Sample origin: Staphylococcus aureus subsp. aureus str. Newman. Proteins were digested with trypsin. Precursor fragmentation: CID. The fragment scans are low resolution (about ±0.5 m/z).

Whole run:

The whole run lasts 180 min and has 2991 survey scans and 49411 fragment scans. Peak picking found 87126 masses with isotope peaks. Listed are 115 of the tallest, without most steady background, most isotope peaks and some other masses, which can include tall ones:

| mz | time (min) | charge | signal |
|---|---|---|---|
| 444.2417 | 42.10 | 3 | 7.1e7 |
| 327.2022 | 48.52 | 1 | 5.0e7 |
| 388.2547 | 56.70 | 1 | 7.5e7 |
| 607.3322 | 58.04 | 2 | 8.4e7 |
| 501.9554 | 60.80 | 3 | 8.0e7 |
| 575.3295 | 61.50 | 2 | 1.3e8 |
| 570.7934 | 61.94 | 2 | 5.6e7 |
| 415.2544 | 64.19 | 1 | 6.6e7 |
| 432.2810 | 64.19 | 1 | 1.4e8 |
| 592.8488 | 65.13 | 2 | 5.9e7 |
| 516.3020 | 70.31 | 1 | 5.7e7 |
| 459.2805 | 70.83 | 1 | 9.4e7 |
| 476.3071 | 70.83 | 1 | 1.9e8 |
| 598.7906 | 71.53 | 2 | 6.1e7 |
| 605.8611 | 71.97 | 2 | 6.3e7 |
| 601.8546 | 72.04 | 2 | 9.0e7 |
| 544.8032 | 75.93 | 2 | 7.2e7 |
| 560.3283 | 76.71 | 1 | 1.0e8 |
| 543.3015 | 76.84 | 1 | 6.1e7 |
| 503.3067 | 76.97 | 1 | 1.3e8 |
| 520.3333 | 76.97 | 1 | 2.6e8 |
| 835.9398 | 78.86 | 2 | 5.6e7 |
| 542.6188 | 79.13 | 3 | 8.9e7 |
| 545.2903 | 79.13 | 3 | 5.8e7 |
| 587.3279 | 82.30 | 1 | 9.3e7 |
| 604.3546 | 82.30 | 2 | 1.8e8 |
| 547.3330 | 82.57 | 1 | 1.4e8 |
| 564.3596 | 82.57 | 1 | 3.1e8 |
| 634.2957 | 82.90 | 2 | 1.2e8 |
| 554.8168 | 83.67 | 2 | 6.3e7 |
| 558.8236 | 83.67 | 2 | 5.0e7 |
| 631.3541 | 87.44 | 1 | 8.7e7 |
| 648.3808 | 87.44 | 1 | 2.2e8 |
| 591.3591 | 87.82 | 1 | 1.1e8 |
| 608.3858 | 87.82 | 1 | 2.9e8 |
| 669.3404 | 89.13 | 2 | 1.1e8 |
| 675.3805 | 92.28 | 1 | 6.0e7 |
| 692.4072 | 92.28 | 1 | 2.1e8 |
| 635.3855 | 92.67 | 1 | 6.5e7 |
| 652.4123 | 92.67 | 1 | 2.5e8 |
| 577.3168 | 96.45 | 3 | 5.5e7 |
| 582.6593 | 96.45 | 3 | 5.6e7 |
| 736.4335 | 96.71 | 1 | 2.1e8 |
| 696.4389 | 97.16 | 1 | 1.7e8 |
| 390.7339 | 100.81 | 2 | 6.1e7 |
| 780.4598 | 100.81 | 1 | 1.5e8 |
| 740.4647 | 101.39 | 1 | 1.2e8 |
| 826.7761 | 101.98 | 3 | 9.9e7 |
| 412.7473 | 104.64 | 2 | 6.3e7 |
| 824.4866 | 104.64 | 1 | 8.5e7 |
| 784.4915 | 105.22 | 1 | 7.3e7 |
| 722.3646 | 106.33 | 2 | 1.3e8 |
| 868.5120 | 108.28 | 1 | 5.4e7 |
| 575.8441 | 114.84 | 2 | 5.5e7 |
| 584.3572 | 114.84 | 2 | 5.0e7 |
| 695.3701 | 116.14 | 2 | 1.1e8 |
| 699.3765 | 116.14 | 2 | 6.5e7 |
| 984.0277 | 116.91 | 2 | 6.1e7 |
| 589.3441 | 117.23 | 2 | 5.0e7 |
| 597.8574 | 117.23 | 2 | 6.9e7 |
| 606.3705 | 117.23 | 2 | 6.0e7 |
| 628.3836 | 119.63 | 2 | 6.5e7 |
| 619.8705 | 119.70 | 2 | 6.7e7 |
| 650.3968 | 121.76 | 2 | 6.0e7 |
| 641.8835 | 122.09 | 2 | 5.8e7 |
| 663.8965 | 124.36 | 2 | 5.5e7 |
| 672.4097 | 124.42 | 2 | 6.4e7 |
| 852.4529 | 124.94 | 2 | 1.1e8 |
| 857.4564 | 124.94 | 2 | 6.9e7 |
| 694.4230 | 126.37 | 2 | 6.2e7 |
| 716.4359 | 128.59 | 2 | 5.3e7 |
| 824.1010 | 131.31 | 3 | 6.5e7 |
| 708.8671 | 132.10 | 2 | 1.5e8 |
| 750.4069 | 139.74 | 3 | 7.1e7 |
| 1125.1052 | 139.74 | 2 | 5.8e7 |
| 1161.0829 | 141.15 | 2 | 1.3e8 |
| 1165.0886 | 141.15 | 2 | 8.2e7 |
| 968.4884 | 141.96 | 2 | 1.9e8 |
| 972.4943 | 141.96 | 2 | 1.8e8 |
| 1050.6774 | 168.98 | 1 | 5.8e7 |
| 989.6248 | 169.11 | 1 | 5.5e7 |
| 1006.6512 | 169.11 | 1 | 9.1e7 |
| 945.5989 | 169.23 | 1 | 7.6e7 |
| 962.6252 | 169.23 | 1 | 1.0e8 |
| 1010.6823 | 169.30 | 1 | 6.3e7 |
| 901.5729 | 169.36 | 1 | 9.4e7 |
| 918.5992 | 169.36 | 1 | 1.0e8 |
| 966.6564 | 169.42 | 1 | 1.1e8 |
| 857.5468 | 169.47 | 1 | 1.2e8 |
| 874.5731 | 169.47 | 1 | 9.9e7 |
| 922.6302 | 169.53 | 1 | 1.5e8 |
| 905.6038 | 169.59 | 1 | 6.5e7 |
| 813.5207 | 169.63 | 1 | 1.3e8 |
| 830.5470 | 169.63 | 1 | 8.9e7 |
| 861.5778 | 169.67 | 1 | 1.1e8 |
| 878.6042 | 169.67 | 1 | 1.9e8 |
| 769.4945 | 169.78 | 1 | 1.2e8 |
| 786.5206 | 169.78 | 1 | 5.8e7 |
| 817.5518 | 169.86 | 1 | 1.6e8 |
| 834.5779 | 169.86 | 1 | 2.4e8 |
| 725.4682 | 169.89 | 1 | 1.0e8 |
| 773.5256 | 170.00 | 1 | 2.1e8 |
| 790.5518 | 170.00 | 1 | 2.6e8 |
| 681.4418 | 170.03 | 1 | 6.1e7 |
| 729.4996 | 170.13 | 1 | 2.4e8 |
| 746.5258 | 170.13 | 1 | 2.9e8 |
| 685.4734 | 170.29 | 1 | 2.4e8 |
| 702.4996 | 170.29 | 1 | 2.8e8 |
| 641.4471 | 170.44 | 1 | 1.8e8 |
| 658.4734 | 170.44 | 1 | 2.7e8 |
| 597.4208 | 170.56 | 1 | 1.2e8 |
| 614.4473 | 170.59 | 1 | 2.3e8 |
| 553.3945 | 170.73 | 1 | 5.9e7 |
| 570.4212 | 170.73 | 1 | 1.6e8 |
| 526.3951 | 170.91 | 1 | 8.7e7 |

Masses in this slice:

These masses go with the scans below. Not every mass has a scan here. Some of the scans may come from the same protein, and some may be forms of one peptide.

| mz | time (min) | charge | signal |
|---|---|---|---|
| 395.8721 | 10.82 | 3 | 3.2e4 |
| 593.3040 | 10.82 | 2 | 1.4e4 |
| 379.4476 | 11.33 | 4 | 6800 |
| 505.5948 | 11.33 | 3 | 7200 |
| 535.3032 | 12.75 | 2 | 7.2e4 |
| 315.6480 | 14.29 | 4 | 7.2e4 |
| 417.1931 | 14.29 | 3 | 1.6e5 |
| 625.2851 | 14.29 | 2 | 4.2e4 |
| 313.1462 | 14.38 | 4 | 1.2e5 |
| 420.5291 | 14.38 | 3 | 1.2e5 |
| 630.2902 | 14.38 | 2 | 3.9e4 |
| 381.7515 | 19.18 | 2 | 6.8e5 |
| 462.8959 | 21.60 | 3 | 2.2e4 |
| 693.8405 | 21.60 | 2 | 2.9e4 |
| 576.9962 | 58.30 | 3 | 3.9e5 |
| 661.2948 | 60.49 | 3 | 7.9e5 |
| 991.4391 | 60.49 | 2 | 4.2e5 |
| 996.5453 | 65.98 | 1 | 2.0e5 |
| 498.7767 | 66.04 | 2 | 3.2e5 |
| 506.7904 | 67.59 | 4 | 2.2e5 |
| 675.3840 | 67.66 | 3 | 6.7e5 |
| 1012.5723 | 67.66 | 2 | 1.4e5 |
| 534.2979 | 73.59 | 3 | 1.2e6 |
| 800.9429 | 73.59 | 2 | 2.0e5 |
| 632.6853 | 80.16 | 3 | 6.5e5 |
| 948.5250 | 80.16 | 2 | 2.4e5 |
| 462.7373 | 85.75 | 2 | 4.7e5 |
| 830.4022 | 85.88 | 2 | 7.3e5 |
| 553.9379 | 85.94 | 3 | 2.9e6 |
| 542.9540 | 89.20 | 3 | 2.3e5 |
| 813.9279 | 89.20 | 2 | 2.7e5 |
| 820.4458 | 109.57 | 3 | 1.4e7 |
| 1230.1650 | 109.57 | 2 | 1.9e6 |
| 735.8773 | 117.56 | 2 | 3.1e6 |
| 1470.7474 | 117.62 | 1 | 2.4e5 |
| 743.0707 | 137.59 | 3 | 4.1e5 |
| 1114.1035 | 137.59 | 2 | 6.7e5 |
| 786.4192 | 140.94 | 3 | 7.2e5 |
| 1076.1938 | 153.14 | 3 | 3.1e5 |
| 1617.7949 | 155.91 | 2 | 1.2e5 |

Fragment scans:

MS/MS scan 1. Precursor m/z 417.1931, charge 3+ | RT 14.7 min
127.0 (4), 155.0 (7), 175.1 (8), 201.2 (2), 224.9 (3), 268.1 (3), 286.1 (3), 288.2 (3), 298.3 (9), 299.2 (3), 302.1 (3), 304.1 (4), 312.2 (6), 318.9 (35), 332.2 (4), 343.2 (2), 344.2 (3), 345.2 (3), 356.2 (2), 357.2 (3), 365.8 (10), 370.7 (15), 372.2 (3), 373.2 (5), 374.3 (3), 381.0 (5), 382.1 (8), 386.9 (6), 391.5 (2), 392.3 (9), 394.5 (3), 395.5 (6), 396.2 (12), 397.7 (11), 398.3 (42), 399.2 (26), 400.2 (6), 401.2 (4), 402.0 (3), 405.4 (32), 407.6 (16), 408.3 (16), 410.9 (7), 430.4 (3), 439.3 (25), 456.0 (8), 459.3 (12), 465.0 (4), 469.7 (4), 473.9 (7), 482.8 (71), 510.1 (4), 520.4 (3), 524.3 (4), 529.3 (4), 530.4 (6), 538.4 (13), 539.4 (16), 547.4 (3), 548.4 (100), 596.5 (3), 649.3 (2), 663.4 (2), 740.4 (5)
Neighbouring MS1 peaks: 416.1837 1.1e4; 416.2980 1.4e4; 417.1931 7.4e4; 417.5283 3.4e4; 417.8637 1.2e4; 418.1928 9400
Candidates, best first:
1) GPMSHGSHFHR | almost certain, 99%
Assigned peaks: 175.1 y1, 312.2 y2, 459.3 y3, 740.4 y6, 370.7 y6++, 439.3 y7++, 482.8 y8++, 548.4 y9++, 365.8 y9+++, 398.3 y10+++, 155.0 b2, 286.1 b3, 373.2 b4, 510.1 b5, 396.2 b8++, 538.4 b10++, 539.4 y9-H2O++, 318.9 b7-H2O++

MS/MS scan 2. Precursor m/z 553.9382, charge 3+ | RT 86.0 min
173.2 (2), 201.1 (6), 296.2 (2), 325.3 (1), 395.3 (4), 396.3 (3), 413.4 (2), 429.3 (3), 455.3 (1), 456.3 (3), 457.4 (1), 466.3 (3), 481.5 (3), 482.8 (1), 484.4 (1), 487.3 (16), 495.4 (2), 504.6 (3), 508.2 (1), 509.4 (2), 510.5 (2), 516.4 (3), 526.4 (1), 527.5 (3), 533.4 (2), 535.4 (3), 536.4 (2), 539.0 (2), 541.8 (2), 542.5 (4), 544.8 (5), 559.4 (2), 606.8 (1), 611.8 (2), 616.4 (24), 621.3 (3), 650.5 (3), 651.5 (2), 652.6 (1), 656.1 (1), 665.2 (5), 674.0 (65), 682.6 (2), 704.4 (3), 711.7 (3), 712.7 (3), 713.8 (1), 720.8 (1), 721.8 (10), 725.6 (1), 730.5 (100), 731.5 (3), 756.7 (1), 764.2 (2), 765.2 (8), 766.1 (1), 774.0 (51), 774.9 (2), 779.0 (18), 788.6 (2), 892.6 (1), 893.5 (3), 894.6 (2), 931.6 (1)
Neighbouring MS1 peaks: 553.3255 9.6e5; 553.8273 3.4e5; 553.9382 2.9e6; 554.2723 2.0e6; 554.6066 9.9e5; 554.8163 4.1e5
Candidates, best first:
1) LSIDNGEFYHAIDR[Label:13C(6)15N(4)] | almost certain, 99%
Assigned peaks: 621.3 y5, 616.4 y10++, 674.0 y11++, 730.5 y12++, 487.3 y12+++, 774.0 y13++, 201.1 b2, 429.3 b4, 395.3 y3-H2O, 721.8 y12-NH3++ or y12-H2O++, 765.2 y13-H2O++ or y13-NH3++

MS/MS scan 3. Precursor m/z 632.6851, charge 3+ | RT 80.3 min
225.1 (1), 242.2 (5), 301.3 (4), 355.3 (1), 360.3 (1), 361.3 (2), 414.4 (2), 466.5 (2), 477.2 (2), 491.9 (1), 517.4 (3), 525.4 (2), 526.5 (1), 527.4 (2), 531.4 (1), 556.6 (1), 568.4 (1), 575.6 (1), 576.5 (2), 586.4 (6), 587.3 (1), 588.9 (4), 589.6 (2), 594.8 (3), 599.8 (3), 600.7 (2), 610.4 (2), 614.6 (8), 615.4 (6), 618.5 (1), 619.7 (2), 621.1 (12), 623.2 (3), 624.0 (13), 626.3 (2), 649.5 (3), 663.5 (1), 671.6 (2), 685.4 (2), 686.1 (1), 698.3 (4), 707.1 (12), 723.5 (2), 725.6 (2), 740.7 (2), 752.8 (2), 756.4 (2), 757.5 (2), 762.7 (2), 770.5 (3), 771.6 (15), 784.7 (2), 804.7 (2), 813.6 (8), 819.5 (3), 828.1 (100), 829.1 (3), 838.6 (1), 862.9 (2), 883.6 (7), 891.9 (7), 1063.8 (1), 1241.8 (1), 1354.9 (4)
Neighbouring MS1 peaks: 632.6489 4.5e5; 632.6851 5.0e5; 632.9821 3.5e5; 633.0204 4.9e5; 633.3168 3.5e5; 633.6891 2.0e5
Candidates, best first:
1) LQLEDVSENKNVIIPGK | almost certain, 99%
Assigned peaks: 301.3 y3, 414.4 y4, 527.4 y5, 599.8 y11++, 649.5 y12++, 707.1 y13++, 771.6 y14++, 828.1 y15++, 891.9 y16++, 242.2 b2, 685.4 b12++, 723.5 y7-NH3

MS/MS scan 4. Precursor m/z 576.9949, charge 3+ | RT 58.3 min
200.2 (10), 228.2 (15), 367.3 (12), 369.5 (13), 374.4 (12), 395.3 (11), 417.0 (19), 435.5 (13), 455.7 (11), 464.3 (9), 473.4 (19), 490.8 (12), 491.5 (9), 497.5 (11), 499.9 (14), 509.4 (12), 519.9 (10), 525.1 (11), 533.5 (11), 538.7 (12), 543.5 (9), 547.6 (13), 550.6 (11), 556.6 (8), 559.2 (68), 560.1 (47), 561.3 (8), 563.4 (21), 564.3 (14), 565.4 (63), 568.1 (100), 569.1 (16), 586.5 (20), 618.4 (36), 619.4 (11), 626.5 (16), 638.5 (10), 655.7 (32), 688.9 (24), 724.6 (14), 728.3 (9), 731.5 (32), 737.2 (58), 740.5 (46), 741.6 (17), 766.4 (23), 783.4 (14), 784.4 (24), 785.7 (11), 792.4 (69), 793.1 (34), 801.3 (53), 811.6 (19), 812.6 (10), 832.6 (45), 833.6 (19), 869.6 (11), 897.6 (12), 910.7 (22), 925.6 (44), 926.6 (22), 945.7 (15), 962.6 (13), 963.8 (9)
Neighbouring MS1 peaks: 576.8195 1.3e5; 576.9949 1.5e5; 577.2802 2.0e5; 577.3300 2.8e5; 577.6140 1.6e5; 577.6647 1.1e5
Candidates, best first:
1) KQTIDPTLTLEDVKK | almost certain, 99%
Assigned peaks: 374.4 y3, 618.4 y5, 731.5 y6, 832.6 y7, 417.0 y7++, 945.7 y8, 473.4 y8++, 737.2 y13++, 801.3 y14++, 586.5 b5, 784.4 b7, 897.6 b8, 499.9 b9++, 556.6 b10++, 792.4 b14++, 728.3 b13++ or y13-H2O++, 619.4 y5 iso1, 833.6 y7 iso1

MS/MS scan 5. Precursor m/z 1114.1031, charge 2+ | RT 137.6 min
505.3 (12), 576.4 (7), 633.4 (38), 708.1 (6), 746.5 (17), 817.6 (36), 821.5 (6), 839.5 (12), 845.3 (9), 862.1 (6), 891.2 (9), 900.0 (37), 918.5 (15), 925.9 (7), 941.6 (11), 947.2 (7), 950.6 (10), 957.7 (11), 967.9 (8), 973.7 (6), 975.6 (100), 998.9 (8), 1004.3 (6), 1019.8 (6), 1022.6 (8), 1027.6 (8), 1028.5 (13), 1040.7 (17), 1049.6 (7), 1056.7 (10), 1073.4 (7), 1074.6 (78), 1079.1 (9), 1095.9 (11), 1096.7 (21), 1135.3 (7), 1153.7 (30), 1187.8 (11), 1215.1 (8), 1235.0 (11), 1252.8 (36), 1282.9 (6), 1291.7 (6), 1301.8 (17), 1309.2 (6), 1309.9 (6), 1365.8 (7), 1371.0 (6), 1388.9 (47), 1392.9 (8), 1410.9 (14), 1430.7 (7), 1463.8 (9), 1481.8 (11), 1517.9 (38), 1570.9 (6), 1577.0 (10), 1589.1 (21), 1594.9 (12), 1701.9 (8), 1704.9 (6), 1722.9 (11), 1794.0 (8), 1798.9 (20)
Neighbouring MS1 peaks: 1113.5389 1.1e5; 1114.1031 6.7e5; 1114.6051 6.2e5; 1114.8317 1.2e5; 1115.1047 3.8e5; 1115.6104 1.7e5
Candidates, best first:
1) VIDTPLAESNIVGTAIGAAMVGK | almost certain, 99%
Assigned peaks: 505.3 y5, 576.4 y6, 633.4 y7, 746.5 y8, 817.6 y9, 918.5 y10, 975.6 y11, 1074.6 y12, 1187.8 y13, 1301.8 y14, 1388.9 y15, 1517.9 y16, 1589.1 y17, 1701.9 y18, 1798.9 y19, 900.0 y19++, 950.6 y20++, 839.5 b8, 1040.7 b10, 1153.7 b11, 1252.8 b12, 1309.9 b13, 1410.9 b14, 1481.8 b15, 1594.9 b16, 1722.9 b18, 1794.0 b19, 957.7 y11-H2O, 1056.7 y12-H2O, 1570.9 y17-H2O, 891.2 y19-H2O++, 941.6 y20-H2O++, 821.5 b8-H2O, 1022.6 b10-H2O, 1291.7 b13-H2O, 1463.8 b15-H2O, 1577.0 b16-H2O, 1704.9 b18-H2O

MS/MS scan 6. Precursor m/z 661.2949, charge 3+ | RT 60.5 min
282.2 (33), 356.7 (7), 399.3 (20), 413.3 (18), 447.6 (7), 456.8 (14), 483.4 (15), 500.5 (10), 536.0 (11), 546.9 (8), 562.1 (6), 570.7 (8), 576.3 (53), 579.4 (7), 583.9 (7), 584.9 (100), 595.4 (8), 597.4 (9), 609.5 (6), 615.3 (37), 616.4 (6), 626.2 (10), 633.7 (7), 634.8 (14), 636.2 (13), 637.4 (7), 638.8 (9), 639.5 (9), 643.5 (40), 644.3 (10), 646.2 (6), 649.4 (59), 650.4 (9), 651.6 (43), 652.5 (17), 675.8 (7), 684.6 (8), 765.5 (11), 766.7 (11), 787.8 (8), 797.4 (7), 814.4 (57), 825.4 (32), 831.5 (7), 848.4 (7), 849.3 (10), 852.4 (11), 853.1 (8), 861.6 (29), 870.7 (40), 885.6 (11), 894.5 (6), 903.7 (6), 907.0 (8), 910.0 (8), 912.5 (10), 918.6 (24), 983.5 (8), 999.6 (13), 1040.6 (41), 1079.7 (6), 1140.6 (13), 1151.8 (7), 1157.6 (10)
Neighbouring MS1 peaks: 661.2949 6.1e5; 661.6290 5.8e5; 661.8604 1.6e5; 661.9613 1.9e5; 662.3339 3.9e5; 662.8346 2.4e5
Candidates, best first:
1) HSETC[Carbamidomethyl]PISANAYDQFNK | almost certain, 99%
Assigned peaks: 651.6 y5, 814.4 y6, 885.6 y7, 999.6 y8, 500.5 y8++, 536.0 y9++, 1157.6 y10, 579.4 y10++, 636.2 y11++, 684.6 y12++, 615.3 b5, 356.7 b6++, 825.4 b7, 413.3 b7++, 912.5 b8, 456.8 b8++, 983.5 b9, 584.9 b11++, 787.8 b14++, 861.6 b15++, 918.6 b16++, 597.4 b5-H2O, 894.5 b8-H2O, 483.4 b9-H2O++, 1140.6 y10-NH3 or a11, 616.4 b5 iso1, 652.5 y5 iso1

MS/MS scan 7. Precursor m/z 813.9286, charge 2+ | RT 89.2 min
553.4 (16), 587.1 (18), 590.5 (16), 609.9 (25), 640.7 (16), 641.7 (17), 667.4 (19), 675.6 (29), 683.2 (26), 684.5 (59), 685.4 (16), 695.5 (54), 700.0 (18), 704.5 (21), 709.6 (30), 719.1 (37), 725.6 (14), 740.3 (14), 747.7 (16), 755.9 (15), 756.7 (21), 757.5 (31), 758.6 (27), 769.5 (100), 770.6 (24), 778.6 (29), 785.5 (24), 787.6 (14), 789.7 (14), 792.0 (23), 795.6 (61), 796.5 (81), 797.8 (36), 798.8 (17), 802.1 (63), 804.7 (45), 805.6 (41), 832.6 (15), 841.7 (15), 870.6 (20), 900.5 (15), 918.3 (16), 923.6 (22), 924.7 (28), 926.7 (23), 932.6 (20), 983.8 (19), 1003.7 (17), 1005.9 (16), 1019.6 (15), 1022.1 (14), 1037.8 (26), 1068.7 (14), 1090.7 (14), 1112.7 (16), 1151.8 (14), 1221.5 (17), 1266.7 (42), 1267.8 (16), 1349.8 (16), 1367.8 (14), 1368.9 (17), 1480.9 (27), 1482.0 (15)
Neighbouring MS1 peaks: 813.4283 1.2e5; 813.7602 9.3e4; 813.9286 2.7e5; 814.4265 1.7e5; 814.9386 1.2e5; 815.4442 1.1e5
Candidates, best first:
1) RDYFITQLNDTLK | almost certain, 99%
Assigned peaks: 590.5 y5, 932.6 y8, 695.5 b5, 796.5 b6, 924.7 b7, 1037.8 b8, 1151.8 b9, 1266.7 b10, 1367.8 b11, 684.5 b11++, 1480.9 b12, 1019.6 b8-H2O, 1349.8 b11-H2O, 667.4 a5, 804.7 precursor-H2O++, 1267.8 b10 iso1, 1482.0 b12 iso1

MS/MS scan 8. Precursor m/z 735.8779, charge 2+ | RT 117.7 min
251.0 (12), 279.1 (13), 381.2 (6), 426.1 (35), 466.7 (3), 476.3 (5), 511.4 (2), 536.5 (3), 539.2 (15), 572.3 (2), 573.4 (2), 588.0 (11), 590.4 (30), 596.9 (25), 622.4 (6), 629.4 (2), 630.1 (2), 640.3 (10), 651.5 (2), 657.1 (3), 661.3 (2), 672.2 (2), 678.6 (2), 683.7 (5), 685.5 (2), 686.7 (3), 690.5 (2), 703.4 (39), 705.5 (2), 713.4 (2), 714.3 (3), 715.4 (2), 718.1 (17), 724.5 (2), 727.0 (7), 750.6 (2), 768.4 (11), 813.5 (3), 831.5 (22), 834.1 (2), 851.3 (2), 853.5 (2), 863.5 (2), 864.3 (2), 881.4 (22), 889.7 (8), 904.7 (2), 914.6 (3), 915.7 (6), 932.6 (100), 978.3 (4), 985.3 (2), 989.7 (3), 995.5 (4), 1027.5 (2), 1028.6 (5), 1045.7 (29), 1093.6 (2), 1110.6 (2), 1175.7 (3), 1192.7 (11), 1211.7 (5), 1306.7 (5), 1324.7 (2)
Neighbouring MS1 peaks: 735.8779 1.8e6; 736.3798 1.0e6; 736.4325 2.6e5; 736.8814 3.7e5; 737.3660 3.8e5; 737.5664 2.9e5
Against scan 7, this peptide measures about 156.10 Da lighter. Recurring here: that scan's y5 and y8. Moved by the same mass: that scan's b5 to 539.2 (b4 here), b6 to 640.3 (b5 here), b7 to 768.4 (b6 here), b8 to 881.4 (b7 here), b9 to 995.5 (b8 here).
Candidates, best first:
1) DYFITQLNDTLK | almost certain, 99%
Assigned peaks: 476.3 y4, 590.4 y5, 703.4 y6, 831.5 y7, 932.6 y8, 466.7 y8++, 1045.7 y9, 1192.7 y10, 596.9 y10++, 279.1 b2, 426.1 b3, 539.2 b4, 640.3 b5, 768.4 b6, 881.4 b7, 995.5 b8, 1211.7 b10, 1324.7 b11, 685.5 y6-H2O, 813.5 y7-H2O, 914.6 y8-H2O, 1028.6 y9-NH3, 1175.7 y10-NH3, 588.0 y10-H2O++, 622.4 b5-H2O, 863.5 b7-H2O, 1306.7 b11-H2O, 251.0 a2, 511.4 a4, 727.0 precursor-H2O++

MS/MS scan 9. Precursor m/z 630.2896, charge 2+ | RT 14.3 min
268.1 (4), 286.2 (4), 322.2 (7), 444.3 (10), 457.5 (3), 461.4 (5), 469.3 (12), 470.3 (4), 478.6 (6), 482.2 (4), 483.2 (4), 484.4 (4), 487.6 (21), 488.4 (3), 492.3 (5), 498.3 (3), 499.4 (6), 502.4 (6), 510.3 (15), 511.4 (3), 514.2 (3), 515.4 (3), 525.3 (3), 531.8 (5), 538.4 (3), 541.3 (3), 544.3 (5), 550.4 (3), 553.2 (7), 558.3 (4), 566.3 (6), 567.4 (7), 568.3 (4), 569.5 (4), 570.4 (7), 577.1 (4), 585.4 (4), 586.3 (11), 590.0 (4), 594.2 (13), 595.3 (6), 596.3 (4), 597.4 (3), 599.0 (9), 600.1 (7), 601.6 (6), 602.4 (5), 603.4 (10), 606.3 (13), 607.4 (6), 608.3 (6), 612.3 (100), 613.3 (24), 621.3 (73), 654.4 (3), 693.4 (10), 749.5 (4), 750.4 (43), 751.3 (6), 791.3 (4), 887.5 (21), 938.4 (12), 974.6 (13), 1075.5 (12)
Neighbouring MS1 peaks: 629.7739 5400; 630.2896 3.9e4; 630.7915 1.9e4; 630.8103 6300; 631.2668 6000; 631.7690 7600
Compared with scan 1, this peptide measures about 10.01 Da heavier. The peaks in common include that scan's b3 and b5. Moved by the same mass, divided by the ion's charge: scan 1's y2 to 322.2, y3 to 469.3, y6 to 750.4, y7++ to 444.3, y8++ to 487.6.
Candidates, best first:
1) GPMSHGSHFHR[Label:13C(6)15N(4)] | almost certain, 99%
Assigned peaks: 322.2 y2, 469.3 y3, 606.3 y4, 693.4 y5, 750.4 y6, 887.5 y7, 444.3 y7++, 974.6 y8, 487.6 y8++, 286.2 b3, 510.3 b5, 567.4 b6, 654.4 b7, 791.3 b8, 938.4 b9, 1075.5 b10, 268.1 b3-H2O, 492.3 b5-H2O, 621.3 precursor-H2O++, 470.3 y3 iso1, 511.4 b5 iso1, 607.4 y4 iso1, 751.3 y6 iso1

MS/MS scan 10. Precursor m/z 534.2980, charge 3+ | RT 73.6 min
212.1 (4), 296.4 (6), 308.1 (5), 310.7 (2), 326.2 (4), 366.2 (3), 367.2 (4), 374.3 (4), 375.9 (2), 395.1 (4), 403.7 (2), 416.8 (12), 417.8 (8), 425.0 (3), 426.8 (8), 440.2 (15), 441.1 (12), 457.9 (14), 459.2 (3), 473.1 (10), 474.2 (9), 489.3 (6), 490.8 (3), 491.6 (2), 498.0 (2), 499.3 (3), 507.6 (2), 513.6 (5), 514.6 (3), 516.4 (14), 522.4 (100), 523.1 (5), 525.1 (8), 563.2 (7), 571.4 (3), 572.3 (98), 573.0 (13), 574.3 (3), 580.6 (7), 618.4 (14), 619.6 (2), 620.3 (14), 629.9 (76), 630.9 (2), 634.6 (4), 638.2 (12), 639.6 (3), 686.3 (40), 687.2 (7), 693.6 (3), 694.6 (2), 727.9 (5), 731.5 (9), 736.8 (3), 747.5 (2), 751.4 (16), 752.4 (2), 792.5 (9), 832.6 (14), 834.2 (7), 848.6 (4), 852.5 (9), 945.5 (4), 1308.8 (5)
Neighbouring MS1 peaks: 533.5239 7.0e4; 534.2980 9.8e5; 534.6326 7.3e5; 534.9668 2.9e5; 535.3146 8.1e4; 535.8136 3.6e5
Relative to scan 4, this peptide measures about 128.09 Da lighter. Recurring here: that scan's y3, y5, y6, y7, y7++, y8 and y8++.
Candidates, best first:
1) QTIDPTLTLEDVKK | almost certain, 99%
Assigned peaks: 374.3 y3, 489.3 y4, 618.4 y5, 731.5 y6, 366.2 y6++, 832.6 y7, 416.8 y7++, 945.5 y8, 473.1 y8++, 572.3 y10++, 629.9 y11++, 686.3 y12++, 212.1 b2-H2O, 326.2 b3-NH3, 440.2 b4-H2O, 638.2 b6-H2O, 751.4 b7-H2O, 852.5 b8-H2O, 1308.8 b12-H2O, 457.9 y12+++ or b4

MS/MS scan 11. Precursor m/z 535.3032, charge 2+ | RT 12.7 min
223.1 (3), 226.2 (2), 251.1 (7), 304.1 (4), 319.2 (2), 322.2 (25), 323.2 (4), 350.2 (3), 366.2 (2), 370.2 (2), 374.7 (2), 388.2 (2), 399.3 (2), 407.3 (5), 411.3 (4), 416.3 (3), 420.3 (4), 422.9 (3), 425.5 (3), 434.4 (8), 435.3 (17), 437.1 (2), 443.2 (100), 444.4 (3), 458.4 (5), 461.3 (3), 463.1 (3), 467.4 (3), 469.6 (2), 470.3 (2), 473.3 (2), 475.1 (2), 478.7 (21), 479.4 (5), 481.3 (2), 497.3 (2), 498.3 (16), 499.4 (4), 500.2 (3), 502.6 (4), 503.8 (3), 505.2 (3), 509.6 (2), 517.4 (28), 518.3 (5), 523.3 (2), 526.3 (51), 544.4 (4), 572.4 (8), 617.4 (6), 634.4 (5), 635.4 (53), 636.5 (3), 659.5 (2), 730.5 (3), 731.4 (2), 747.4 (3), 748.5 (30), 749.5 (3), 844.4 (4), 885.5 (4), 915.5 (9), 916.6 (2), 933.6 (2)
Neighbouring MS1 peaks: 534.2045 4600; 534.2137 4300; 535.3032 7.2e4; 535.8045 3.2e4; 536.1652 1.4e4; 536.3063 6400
Candidates, best first:
1) IAHLHSANAK[Label:13C(6)15N(2)] | almost certain, 99%
Assigned peaks: 226.2 y2, 411.3 y4, 498.3 y5, 635.4 y6, 748.5 y7, 374.7 y7++, 885.5 y8, 443.2 y8++, 478.7 y9++, 322.2 b3, 435.3 b4, 572.4 b5, 659.5 b6, 844.4 b8, 915.5 b9, 481.3 y5-NH3, 617.4 y6-H2O, 434.4 y8-H2O++, 304.1 b3-H2O, 407.3 a4, 544.4 a5, 526.3 precursor-H2O++, 499.4 y5 iso1, 636.5 y6 iso1, 749.5 y7 iso1, 916.6 b9 iso1

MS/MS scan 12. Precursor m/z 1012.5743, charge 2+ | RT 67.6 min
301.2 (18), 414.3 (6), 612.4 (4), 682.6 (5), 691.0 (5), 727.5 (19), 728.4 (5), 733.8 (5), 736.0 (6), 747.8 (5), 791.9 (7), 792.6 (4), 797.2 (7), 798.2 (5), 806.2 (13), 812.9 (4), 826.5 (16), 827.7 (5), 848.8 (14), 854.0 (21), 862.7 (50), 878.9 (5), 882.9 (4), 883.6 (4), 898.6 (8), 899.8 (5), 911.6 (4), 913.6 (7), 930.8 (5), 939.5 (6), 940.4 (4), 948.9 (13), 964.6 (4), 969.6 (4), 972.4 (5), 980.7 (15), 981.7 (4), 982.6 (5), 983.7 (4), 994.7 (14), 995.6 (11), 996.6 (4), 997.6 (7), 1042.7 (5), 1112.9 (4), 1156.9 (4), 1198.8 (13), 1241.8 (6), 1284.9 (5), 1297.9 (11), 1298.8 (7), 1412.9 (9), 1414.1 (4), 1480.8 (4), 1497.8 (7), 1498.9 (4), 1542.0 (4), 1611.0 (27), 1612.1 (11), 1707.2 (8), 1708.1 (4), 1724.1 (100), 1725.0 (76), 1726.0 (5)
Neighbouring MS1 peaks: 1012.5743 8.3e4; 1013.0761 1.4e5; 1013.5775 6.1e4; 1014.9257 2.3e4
Candidates, best first:
1) KLQLEDVSENKNVIIPGK | almost certain, 99%
Assigned peaks: 301.2 y3, 414.3 y4, 982.6 y9, 1198.8 y11, 1297.9 y12, 1412.9 y13, 1542.0 y14, 948.9 y17++, 612.4 b5, 727.5 b6, 826.5 b7, 913.6 b8, 1042.7 b9, 1497.8 b13, 1611.0 b14, 806.2 b14++, 1724.1 b15, 862.7 b15++, 1480.8 b13-NH3, 728.4 b6 iso1, 827.7 b7 iso1, 983.7 y9 iso1, 1298.8 y12 iso1, 1414.1 y13 iso1, 1498.9 b13 iso1, 1612.1 b14 iso1, 1725.0 b15 iso1

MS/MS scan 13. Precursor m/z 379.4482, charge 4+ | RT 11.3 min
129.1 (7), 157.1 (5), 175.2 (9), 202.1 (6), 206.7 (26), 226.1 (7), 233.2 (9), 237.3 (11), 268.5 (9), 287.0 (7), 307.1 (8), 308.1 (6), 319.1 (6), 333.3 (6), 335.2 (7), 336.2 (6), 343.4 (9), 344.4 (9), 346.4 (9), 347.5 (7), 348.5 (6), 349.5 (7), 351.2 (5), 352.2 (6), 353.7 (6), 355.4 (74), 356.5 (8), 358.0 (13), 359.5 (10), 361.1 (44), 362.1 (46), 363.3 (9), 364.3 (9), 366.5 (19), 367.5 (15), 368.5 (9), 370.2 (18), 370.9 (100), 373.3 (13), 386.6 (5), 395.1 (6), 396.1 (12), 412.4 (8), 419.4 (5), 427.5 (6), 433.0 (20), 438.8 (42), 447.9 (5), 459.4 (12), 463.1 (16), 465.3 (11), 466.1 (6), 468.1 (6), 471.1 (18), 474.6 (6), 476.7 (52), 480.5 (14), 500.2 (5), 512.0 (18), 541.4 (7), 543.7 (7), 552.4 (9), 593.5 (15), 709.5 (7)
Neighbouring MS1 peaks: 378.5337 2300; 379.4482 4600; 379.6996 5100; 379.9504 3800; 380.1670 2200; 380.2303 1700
Candidates, best first:
1) SNKYANKPAEGHAK | almost certain, 99%
Assigned peaks: 412.4 y4, 206.7 y4++, 541.4 y5, 709.5 y7, 237.3 y7+++, 419.4 y8++, 512.0 y10++, 593.5 y11++, 396.1 y11+++, 438.8 y12+++, 202.1 b2, 552.4 b10++, 129.1 y1-H2O, 355.4 y7++ or y3, 476.7 y9++ or y13+++

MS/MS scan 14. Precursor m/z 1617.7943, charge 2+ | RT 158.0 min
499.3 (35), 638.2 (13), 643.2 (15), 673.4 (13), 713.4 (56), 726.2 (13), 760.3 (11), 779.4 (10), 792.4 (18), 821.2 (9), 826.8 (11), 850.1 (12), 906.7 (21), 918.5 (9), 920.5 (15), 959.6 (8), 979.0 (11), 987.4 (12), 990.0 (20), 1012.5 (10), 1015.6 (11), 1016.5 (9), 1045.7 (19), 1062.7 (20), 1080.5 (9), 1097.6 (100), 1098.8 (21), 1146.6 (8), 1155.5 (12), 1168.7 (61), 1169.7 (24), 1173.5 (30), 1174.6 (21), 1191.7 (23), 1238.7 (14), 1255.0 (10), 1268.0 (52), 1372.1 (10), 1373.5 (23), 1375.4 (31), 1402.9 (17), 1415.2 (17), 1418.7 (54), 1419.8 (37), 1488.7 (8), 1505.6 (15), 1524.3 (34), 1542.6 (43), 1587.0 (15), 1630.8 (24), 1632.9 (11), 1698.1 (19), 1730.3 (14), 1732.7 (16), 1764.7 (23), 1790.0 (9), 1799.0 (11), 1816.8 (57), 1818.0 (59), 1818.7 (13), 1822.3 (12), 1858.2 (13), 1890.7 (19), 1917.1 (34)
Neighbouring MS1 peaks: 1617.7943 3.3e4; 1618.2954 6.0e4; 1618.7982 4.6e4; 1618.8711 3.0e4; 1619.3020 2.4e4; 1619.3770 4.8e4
Candidates, best first:
1) NVDVDAYEVGQEVSVDTFVAGDVIDVTGVSK[Label:13C(6)15N(2)] | highly likely, 90%
Assigned peaks: 499.3 y5, 713.4 y7, 1097.6 y11, 1168.7 y12, 1268.0 y13, 1630.8 y16, 1816.8 y18, 1062.7 b10, 1418.7 b13, 1505.6 b14, 1799.0 y18-H2O, 760.3 b7-NH3, 987.4 b9-H2O, 1045.7 b10-NH3, 1173.5 b11-NH3, 1488.7 b14-NH3, 1169.7 y12 iso1, 1174.6 b11-NH3 iso1, 1419.8 b13 iso1

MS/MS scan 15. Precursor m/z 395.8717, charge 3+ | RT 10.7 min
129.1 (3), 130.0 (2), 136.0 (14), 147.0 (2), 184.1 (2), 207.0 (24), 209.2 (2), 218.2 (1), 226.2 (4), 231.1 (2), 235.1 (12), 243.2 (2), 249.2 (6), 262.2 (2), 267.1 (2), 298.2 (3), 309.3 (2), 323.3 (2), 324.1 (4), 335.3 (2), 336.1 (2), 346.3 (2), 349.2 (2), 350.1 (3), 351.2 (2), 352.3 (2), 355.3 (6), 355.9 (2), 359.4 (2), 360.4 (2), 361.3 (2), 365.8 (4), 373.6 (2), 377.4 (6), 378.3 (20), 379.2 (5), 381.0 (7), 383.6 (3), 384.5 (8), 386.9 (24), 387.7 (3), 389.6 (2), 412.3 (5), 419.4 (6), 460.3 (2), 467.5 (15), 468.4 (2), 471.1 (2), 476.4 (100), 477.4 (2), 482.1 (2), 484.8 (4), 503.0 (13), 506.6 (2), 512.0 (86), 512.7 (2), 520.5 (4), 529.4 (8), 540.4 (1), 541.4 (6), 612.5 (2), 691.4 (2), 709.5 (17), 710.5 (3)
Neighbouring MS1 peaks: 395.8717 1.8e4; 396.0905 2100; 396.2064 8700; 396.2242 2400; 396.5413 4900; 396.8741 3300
Compared with scan 13, the neutral mass is about 329.17 Da lighter. Shared peaks include that scan's y4, y5, y7, y8++ and y10++.
Candidates, best first:
1) YANKPAEGHAK | almost certain, 99%
Assigned peaks: 412.3 y4, 541.4 y5, 709.5 y7, 419.4 y8++, 476.4 y9++, 512.0 y10++, 235.1 b2, 484.8 b9++, 467.5 y9-H2O++, 503.0 y10-H2O++, 207.0 a2 or y4++, 136.0 Imm-Y, 710.5 y7 iso1

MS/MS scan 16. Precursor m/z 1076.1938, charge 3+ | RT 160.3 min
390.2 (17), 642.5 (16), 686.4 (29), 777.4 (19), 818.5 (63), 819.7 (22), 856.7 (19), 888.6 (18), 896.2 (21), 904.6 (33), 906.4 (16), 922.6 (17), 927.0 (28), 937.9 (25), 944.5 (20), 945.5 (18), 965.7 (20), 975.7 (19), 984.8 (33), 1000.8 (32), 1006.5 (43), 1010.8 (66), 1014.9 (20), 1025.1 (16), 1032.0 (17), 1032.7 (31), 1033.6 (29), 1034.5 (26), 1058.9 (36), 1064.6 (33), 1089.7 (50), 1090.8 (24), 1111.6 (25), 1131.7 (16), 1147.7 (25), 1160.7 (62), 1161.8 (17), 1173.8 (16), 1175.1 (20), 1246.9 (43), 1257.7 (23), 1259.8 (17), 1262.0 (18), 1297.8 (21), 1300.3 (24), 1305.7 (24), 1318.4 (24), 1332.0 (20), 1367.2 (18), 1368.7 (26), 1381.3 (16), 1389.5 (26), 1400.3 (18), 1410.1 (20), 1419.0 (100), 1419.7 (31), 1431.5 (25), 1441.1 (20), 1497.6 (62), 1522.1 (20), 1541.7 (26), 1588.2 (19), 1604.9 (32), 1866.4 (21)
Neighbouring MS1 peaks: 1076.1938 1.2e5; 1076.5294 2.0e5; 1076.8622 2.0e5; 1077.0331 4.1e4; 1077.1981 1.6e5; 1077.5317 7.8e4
Against scan 14, the neutral mass is about 8.01 Da lighter. Shifted by that mass: scan 14's y11 to 1089.7, y12 to 1160.7, y13 to 1259.8.
Candidates, best first:
1) NVDVDAYEVGQEVSVDTFVAGDVIDVTGVSK | highly likely, 90%
Assigned peaks: 818.5 y8, 1032.7 y10, 1089.7 y11, 1160.7 y12, 1259.8 y13, 1111.6 y22++, 1400.3 y27++, 777.4 b7, 1604.9 b15, 984.8 b18++, 1262.0 b24++, 1368.7 b26++, 1497.6 b29++, 896.2 y18-H2O++, 975.7 b18-H2O++, 1025.1 b19-H2O++, 1090.8 y11 iso1, 1161.8 y12 iso1

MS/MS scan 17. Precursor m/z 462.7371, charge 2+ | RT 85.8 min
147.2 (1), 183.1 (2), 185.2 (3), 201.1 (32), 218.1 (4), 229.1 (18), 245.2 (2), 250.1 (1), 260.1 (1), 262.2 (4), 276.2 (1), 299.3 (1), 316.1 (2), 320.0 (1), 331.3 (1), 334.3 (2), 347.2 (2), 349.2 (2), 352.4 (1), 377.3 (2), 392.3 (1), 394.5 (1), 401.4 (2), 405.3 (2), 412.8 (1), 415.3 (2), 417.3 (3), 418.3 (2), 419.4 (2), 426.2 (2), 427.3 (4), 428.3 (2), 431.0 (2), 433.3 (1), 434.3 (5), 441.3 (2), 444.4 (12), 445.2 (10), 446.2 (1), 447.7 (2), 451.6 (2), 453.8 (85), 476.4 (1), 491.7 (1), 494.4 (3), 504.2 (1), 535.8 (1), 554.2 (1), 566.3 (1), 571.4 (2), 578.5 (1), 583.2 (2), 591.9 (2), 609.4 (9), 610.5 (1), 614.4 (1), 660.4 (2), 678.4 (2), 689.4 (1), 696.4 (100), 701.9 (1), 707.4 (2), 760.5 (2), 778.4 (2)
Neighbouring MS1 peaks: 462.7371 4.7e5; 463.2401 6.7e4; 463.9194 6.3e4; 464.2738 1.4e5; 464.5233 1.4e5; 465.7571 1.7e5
Candidates, best first:
1) DLSDYIAK | almost certain, 99%
Assigned peaks: 218.1 y2, 494.4 y4, 609.4 y5, 696.4 y6, 229.1 b2, 316.1 b3, 707.4 b6, 778.4 b7, 201.1 a2, 453.8 precursor-H2O++, 610.5 y5 iso1

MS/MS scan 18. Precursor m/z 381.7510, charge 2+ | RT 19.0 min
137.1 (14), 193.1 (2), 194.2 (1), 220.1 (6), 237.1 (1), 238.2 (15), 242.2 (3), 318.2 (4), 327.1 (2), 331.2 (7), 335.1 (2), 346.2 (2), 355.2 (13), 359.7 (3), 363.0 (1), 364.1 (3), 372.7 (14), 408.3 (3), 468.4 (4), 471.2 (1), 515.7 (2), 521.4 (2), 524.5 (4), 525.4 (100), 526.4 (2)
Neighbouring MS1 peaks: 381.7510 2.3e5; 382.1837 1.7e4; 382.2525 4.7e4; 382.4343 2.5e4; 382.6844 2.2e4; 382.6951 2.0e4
Candidates, best first:
1) TK[Label:13C(6)15N(2)]GILGR[Label:13C(6)15N(4)] | almost certain, 99%
Assigned peaks: 242.2 y2, 355.2 y3, 468.4 y4, 525.4 y5, 331.2 y6++, 238.2 b2, 408.3 b4, 521.4 b5, 220.1 b2-H2O, 372.7 precursor-H2O++, 526.4 y5 iso1

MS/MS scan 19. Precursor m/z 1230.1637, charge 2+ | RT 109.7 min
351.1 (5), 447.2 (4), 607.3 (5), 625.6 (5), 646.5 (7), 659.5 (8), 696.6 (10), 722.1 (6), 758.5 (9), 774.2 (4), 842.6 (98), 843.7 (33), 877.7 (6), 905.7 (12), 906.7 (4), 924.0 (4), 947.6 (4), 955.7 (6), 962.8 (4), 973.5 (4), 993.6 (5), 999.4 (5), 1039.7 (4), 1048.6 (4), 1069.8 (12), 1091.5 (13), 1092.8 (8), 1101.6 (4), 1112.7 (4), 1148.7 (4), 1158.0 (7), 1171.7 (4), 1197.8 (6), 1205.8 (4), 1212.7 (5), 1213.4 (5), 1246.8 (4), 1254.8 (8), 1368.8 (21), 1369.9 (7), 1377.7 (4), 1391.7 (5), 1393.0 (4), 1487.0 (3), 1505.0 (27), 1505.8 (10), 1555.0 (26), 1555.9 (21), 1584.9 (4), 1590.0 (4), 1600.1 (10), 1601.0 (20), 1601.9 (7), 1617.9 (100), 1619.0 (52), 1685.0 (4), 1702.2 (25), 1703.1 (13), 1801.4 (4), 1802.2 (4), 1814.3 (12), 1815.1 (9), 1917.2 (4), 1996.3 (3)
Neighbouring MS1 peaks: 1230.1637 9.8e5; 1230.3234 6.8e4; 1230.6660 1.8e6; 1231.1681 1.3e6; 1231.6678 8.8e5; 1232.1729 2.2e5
Candidates, best first:
1) KIGMTQVFGENGELIPVTVVEAK | almost certain, 99%
Assigned peaks: 646.5 y6, 842.6 y8, 955.7 y9, 1197.8 y11, 1254.8 y12, 1368.8 y13, 1555.0 y15, 1702.2 y16, 659.5 b6, 758.5 b7, 905.7 b8, 962.8 b9, 1091.5 b10, 1205.8 b11, 1391.7 b13, 696.6 b13++, 1505.0 b14, 1617.9 b15, 1814.3 b17, 1685.0 y16-NH3, 1487.0 b14-H2O, 1600.1 b15-H2O, 1601.0 b15-NH3, 1996.3 b19-H2O, 877.7 a8, 1590.0 a15, 843.7 y8 iso1, 906.7 b8 iso1, 1369.9 y13 iso1, 1505.8 b14 iso1, 1555.9 y15 iso1, 1601.9 b15-NH3 iso1, 1619.0 b15 iso1, 1703.1 y16 iso1

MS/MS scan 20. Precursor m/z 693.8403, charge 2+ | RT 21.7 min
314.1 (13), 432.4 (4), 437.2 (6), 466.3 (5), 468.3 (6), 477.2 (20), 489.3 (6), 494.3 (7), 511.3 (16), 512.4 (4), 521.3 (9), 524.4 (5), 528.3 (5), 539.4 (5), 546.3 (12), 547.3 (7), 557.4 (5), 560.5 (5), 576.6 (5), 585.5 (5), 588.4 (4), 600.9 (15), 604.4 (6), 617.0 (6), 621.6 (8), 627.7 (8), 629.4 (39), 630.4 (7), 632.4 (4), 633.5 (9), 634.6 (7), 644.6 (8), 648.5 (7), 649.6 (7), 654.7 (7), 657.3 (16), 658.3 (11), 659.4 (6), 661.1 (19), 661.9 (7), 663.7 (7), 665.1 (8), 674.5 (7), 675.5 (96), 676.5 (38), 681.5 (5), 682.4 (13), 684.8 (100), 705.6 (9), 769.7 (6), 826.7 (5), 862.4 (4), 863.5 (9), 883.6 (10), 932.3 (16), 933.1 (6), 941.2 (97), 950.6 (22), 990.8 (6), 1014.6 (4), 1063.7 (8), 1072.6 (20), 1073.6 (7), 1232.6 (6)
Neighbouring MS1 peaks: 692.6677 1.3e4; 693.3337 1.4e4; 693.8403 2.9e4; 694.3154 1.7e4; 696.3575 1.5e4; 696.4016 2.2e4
Candidates, best first:
1) EGHLSHEEIAEK[Label:13C(6)15N(2)] | almost certain, 99%
Assigned peaks: 468.3 y4, 863.5 y7, 432.4 y7++, 950.6 y8, 1063.7 y9, 600.9 y10++, 629.4 y11++, 437.2 b4, 524.4 b5, 1232.6 b11, 1014.6 b9-H2O, 633.5 a6, 684.8 precursor-H2O++

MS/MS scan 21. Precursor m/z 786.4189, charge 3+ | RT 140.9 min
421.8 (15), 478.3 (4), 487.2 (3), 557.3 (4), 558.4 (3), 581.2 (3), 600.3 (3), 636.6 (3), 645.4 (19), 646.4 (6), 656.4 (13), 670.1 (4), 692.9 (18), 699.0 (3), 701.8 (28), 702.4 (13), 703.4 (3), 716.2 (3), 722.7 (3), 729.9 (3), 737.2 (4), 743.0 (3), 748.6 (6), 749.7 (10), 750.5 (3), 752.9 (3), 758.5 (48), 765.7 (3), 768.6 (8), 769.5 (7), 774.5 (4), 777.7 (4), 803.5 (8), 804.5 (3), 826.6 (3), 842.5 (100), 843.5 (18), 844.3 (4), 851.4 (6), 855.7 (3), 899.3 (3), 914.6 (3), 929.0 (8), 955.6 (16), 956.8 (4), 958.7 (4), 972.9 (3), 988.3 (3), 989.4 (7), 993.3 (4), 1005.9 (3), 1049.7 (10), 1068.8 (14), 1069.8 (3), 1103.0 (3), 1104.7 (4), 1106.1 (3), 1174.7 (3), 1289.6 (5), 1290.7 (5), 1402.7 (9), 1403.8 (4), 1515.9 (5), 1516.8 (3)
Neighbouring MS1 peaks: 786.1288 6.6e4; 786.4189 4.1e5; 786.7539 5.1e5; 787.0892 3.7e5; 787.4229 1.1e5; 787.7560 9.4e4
Candidates, best first:
1) [Delta:H(2)C(2)]-IGMTQVFGENGELIPVTVVEAK | less likely, 35%
Assigned peaks: 842.5 y8, 421.8 y8++, 955.6 y9, 478.3 y9++, 1068.8 y10, 557.3 b5, 656.4 b6, 803.5 b7, 989.4 b9, 1289.6 b12, 645.4 b12++, 1402.7 b13, 701.8 b13++, 1515.9 b14, 758.5 b14++, 1106.1 b21++, 692.9 b13-H2O++, 749.7 y14++ or b14-H2O++, 804.5 b7 iso1, 843.5 y8 iso1, 956.8 y9 iso1, 1069.8 y10 iso1, 1403.8 b13 iso1, 1516.8 b14 iso1

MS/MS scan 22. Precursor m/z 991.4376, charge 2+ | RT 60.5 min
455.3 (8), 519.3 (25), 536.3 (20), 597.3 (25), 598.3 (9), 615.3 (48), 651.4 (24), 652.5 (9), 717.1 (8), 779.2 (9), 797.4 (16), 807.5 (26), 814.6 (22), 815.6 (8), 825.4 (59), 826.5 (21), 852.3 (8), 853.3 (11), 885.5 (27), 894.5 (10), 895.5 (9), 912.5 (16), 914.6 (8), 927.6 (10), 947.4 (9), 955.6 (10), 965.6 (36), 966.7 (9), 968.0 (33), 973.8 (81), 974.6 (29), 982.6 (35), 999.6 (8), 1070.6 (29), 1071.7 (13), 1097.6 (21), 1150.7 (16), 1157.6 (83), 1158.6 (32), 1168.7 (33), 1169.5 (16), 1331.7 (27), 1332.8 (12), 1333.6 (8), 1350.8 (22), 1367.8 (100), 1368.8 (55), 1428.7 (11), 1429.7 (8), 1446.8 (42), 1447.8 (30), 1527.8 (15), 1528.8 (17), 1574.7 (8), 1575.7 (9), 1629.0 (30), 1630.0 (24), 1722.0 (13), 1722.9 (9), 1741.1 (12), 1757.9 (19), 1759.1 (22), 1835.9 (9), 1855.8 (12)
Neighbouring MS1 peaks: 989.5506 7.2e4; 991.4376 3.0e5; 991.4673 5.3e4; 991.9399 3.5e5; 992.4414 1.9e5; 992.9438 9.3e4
The same neutral mass as scan 6, in a different charge state and at about the same time. The peaks in common include that scan's b5, b7, b8, y5, y6, y7, y8 and y10.
Candidates, best first:
1) HSETC[Carbamidomethyl]PISANAYDQFNK | almost certain, 99%
Assigned peaks: 536.3 y4, 651.4 y5, 814.6 y6, 885.5 y7, 999.6 y8, 1070.6 y9, 1157.6 y10, 1367.8 y12, 1527.8 y13, 1629.0 y14, 1757.9 y15, 455.3 b4, 615.3 b5, 825.4 b7, 912.5 b8, 1097.6 b10, 1168.7 b11, 1331.7 b12, 1446.8 b13, 1574.7 b14, 1835.9 b16, 519.3 y4-NH3, 1350.8 y12-NH3, 597.3 b5-H2O, 807.5 b7-H2O, 894.5 b8-H2O, 965.6 b9-H2O, 1150.7 b11-H2O, 1428.7 b13-H2O, 955.6 a9, 982.6 precursor-H2O++, 598.3 b5-H2O iso1, 652.5 y5 iso1, 815.6 y6 iso1, 826.5 b7 iso1, 966.7 b9-H2O iso1, 1071.7 y9 iso1, 1158.6 y10 iso1, 1169.5 b11 iso1, 1332.8 b12 iso1, 1368.8 y12 iso1, 1447.8 b13 iso1, 1528.8 y13 iso1, 1575.7 b14 iso1, 1630.0 y14 iso1, 1759.1 y15 iso1

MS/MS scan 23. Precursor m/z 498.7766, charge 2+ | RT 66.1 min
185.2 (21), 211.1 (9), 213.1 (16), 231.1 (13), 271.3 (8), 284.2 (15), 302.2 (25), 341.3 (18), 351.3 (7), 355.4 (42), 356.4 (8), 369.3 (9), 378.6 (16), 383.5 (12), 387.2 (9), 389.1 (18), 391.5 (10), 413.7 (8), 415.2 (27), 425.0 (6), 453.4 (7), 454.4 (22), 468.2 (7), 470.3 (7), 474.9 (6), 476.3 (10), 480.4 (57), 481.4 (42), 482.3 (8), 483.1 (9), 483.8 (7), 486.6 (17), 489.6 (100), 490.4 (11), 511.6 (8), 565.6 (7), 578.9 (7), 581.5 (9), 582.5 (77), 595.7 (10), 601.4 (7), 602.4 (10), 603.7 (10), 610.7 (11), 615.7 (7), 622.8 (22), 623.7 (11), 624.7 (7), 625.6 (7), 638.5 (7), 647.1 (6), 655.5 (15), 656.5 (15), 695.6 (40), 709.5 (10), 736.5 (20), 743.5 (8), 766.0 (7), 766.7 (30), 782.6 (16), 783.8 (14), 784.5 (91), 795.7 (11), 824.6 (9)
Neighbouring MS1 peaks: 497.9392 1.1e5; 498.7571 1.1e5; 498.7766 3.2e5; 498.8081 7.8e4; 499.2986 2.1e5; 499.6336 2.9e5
Candidates, best first:
1) DDAIQLSVK[Label:13C(6)15N(2)] | almost certain, 99%
Assigned peaks: 341.3 y3, 454.4 y4, 582.5 y5, 695.6 y6, 766.7 y7, 231.1 b2, 302.2 b3, 415.2 b4, 656.5 b6, 743.5 b7, 213.1 b2-H2O, 284.2 b3-H2O, 638.5 b6-H2O, 387.2 a4, 489.6 precursor-H2O++

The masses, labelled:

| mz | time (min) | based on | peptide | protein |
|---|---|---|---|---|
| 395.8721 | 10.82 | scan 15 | YANKPAEGHAK | rplC |
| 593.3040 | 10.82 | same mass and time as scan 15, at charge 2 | YANKPAEGHAK | rplC |
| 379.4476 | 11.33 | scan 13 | SNKYANKPAEGHAK | rplC |
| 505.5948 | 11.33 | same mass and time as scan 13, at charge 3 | SNKYANKPAEGHAK | rplC |
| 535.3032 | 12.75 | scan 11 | IAHLHSANAK[Label:13C(6)15N(2)] | Uncharacterized protein (A0A0H3K7P7) |
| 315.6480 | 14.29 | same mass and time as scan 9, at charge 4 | GPMSHGSHFHR[Label:13C(6)15N(4)] | rplC |
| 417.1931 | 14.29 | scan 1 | GPMSHGSHFHR | rplC |
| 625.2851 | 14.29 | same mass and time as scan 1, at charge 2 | GPMSHGSHFHR | rplC |
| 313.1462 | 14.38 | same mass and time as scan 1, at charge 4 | GPMSHGSHFHR | rplC |
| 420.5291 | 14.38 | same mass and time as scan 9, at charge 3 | GPMSHGSHFHR[Label:13C(6)15N(4)] | rplC |
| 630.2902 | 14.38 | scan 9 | GPMSHGSHFHR[Label:13C(6)15N(4)] | rplC |
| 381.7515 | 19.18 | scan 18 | TK[Label:13C(6)15N(2)]GILGR[Label:13C(6)15N(4)] | rplC |
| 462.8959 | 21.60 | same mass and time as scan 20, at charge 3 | EGHLSHEEIAEK[Label:13C(6)15N(2)] | sigA |
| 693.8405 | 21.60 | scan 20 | EGHLSHEEIAEK[Label:13C(6)15N(2)] | sigA |
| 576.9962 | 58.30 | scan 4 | KQTIDPTLTLEDVKK | sigA |
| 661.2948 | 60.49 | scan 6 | HSETC[Carbamidomethyl]PISANAYDQFNK | Uncharacterized protein (A0A0H3K7K9) |
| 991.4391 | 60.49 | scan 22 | HSETC[Carbamidomethyl]PISANAYDQFNK | Uncharacterized protein (A0A0H3K7K9) |
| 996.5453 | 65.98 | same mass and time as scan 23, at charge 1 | DDAIQLSVK[Label:13C(6)15N(2)] | dnaN |
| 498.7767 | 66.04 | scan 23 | DDAIQLSVK[Label:13C(6)15N(2)] | dnaN |
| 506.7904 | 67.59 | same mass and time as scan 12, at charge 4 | KLQLEDVSENKNVIIPGK | dnaN |
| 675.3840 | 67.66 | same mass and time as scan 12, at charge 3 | KLQLEDVSENKNVIIPGK | dnaN |
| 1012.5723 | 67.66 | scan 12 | KLQLEDVSENKNVIIPGK | dnaN |
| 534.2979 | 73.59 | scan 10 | QTIDPTLTLEDVKK | sigA |
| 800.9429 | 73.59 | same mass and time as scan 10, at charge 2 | QTIDPTLTLEDVKK | sigA |
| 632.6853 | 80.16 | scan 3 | LQLEDVSENKNVIIPGK | dnaN |
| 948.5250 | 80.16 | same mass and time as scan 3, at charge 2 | LQLEDVSENKNVIIPGK | dnaN |
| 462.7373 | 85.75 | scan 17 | DLSDYIAK | Uncharacterized protein (A0A0H3K7K9) |
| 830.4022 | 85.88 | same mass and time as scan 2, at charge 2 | LSIDNGEFYHAIDR[Label:13C(6)15N(4)] | dnaN |
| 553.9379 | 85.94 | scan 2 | LSIDNGEFYHAIDR[Label:13C(6)15N(4)] | dnaN |
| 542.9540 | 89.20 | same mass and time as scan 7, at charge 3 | RDYFITQLNDTLK | dnaN |
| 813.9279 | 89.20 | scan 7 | RDYFITQLNDTLK | dnaN |
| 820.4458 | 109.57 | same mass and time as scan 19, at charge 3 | KIGMTQVFGENGELIPVTVVEAK | rplC |
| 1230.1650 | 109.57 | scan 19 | KIGMTQVFGENGELIPVTVVEAK | rplC |
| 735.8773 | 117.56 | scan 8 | DYFITQLNDTLK | dnaN |
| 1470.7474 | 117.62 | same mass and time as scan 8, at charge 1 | DYFITQLNDTLK | dnaN |
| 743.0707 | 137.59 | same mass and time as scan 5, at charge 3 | VIDTPLAESNIVGTAIGAAMVGK | Pyruvate dehydrogenase E1 component subunit beta (A0A0H3KGN6) |
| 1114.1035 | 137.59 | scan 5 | VIDTPLAESNIVGTAIGAAMVGK | Pyruvate dehydrogenase E1 component subunit beta (A0A0H3KGN6) |
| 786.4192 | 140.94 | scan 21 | [Delta:H(2)C(2)]-IGMTQVFGENGELIPVTVVEAK (only a guess) | rplC, if the peptide is right |
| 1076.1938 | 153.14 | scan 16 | NVDVDAYEVGQEVSVDTFVAGDVIDVTGVSK | rplC |
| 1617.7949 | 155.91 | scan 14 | NVDVDAYEVGQEVSVDTFVAGDVIDVTGVSK[Label:13C(6)15N(2)] | rplC |

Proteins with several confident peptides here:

- Scans 1, 9, 13, 14, 15, 16, 18 and 19: 6 peptides of Large ribosomal subunit protein uL3 (rplC, A6QJ92). These scans cover residues 2-31, 65-78, 93-123 and 139-149 of its 220 residues. Scan 21 may belong here too.
- Scans 2, 3, 7, 8, 12 and 23: 6 peptides of Beta sliding clamp (dnaN, P0A024). These scans cover residues 8-20, 133-141, 189-206 and 264-277 of its 377 residues.
- Scans 4, 10 and 20: 3 peptides of RNA polymerase sigma factor SigA (sigA, P0A0I8). These scans cover residues 10-24 and 33-44 of its 368 residues.
- Scans 6, 17 and 22: 2 peptides of Uncharacterized protein (NWMN_0710, A0A0H3K7K9). These scans cover residues 26-42 and 61-68 of its 106 residues.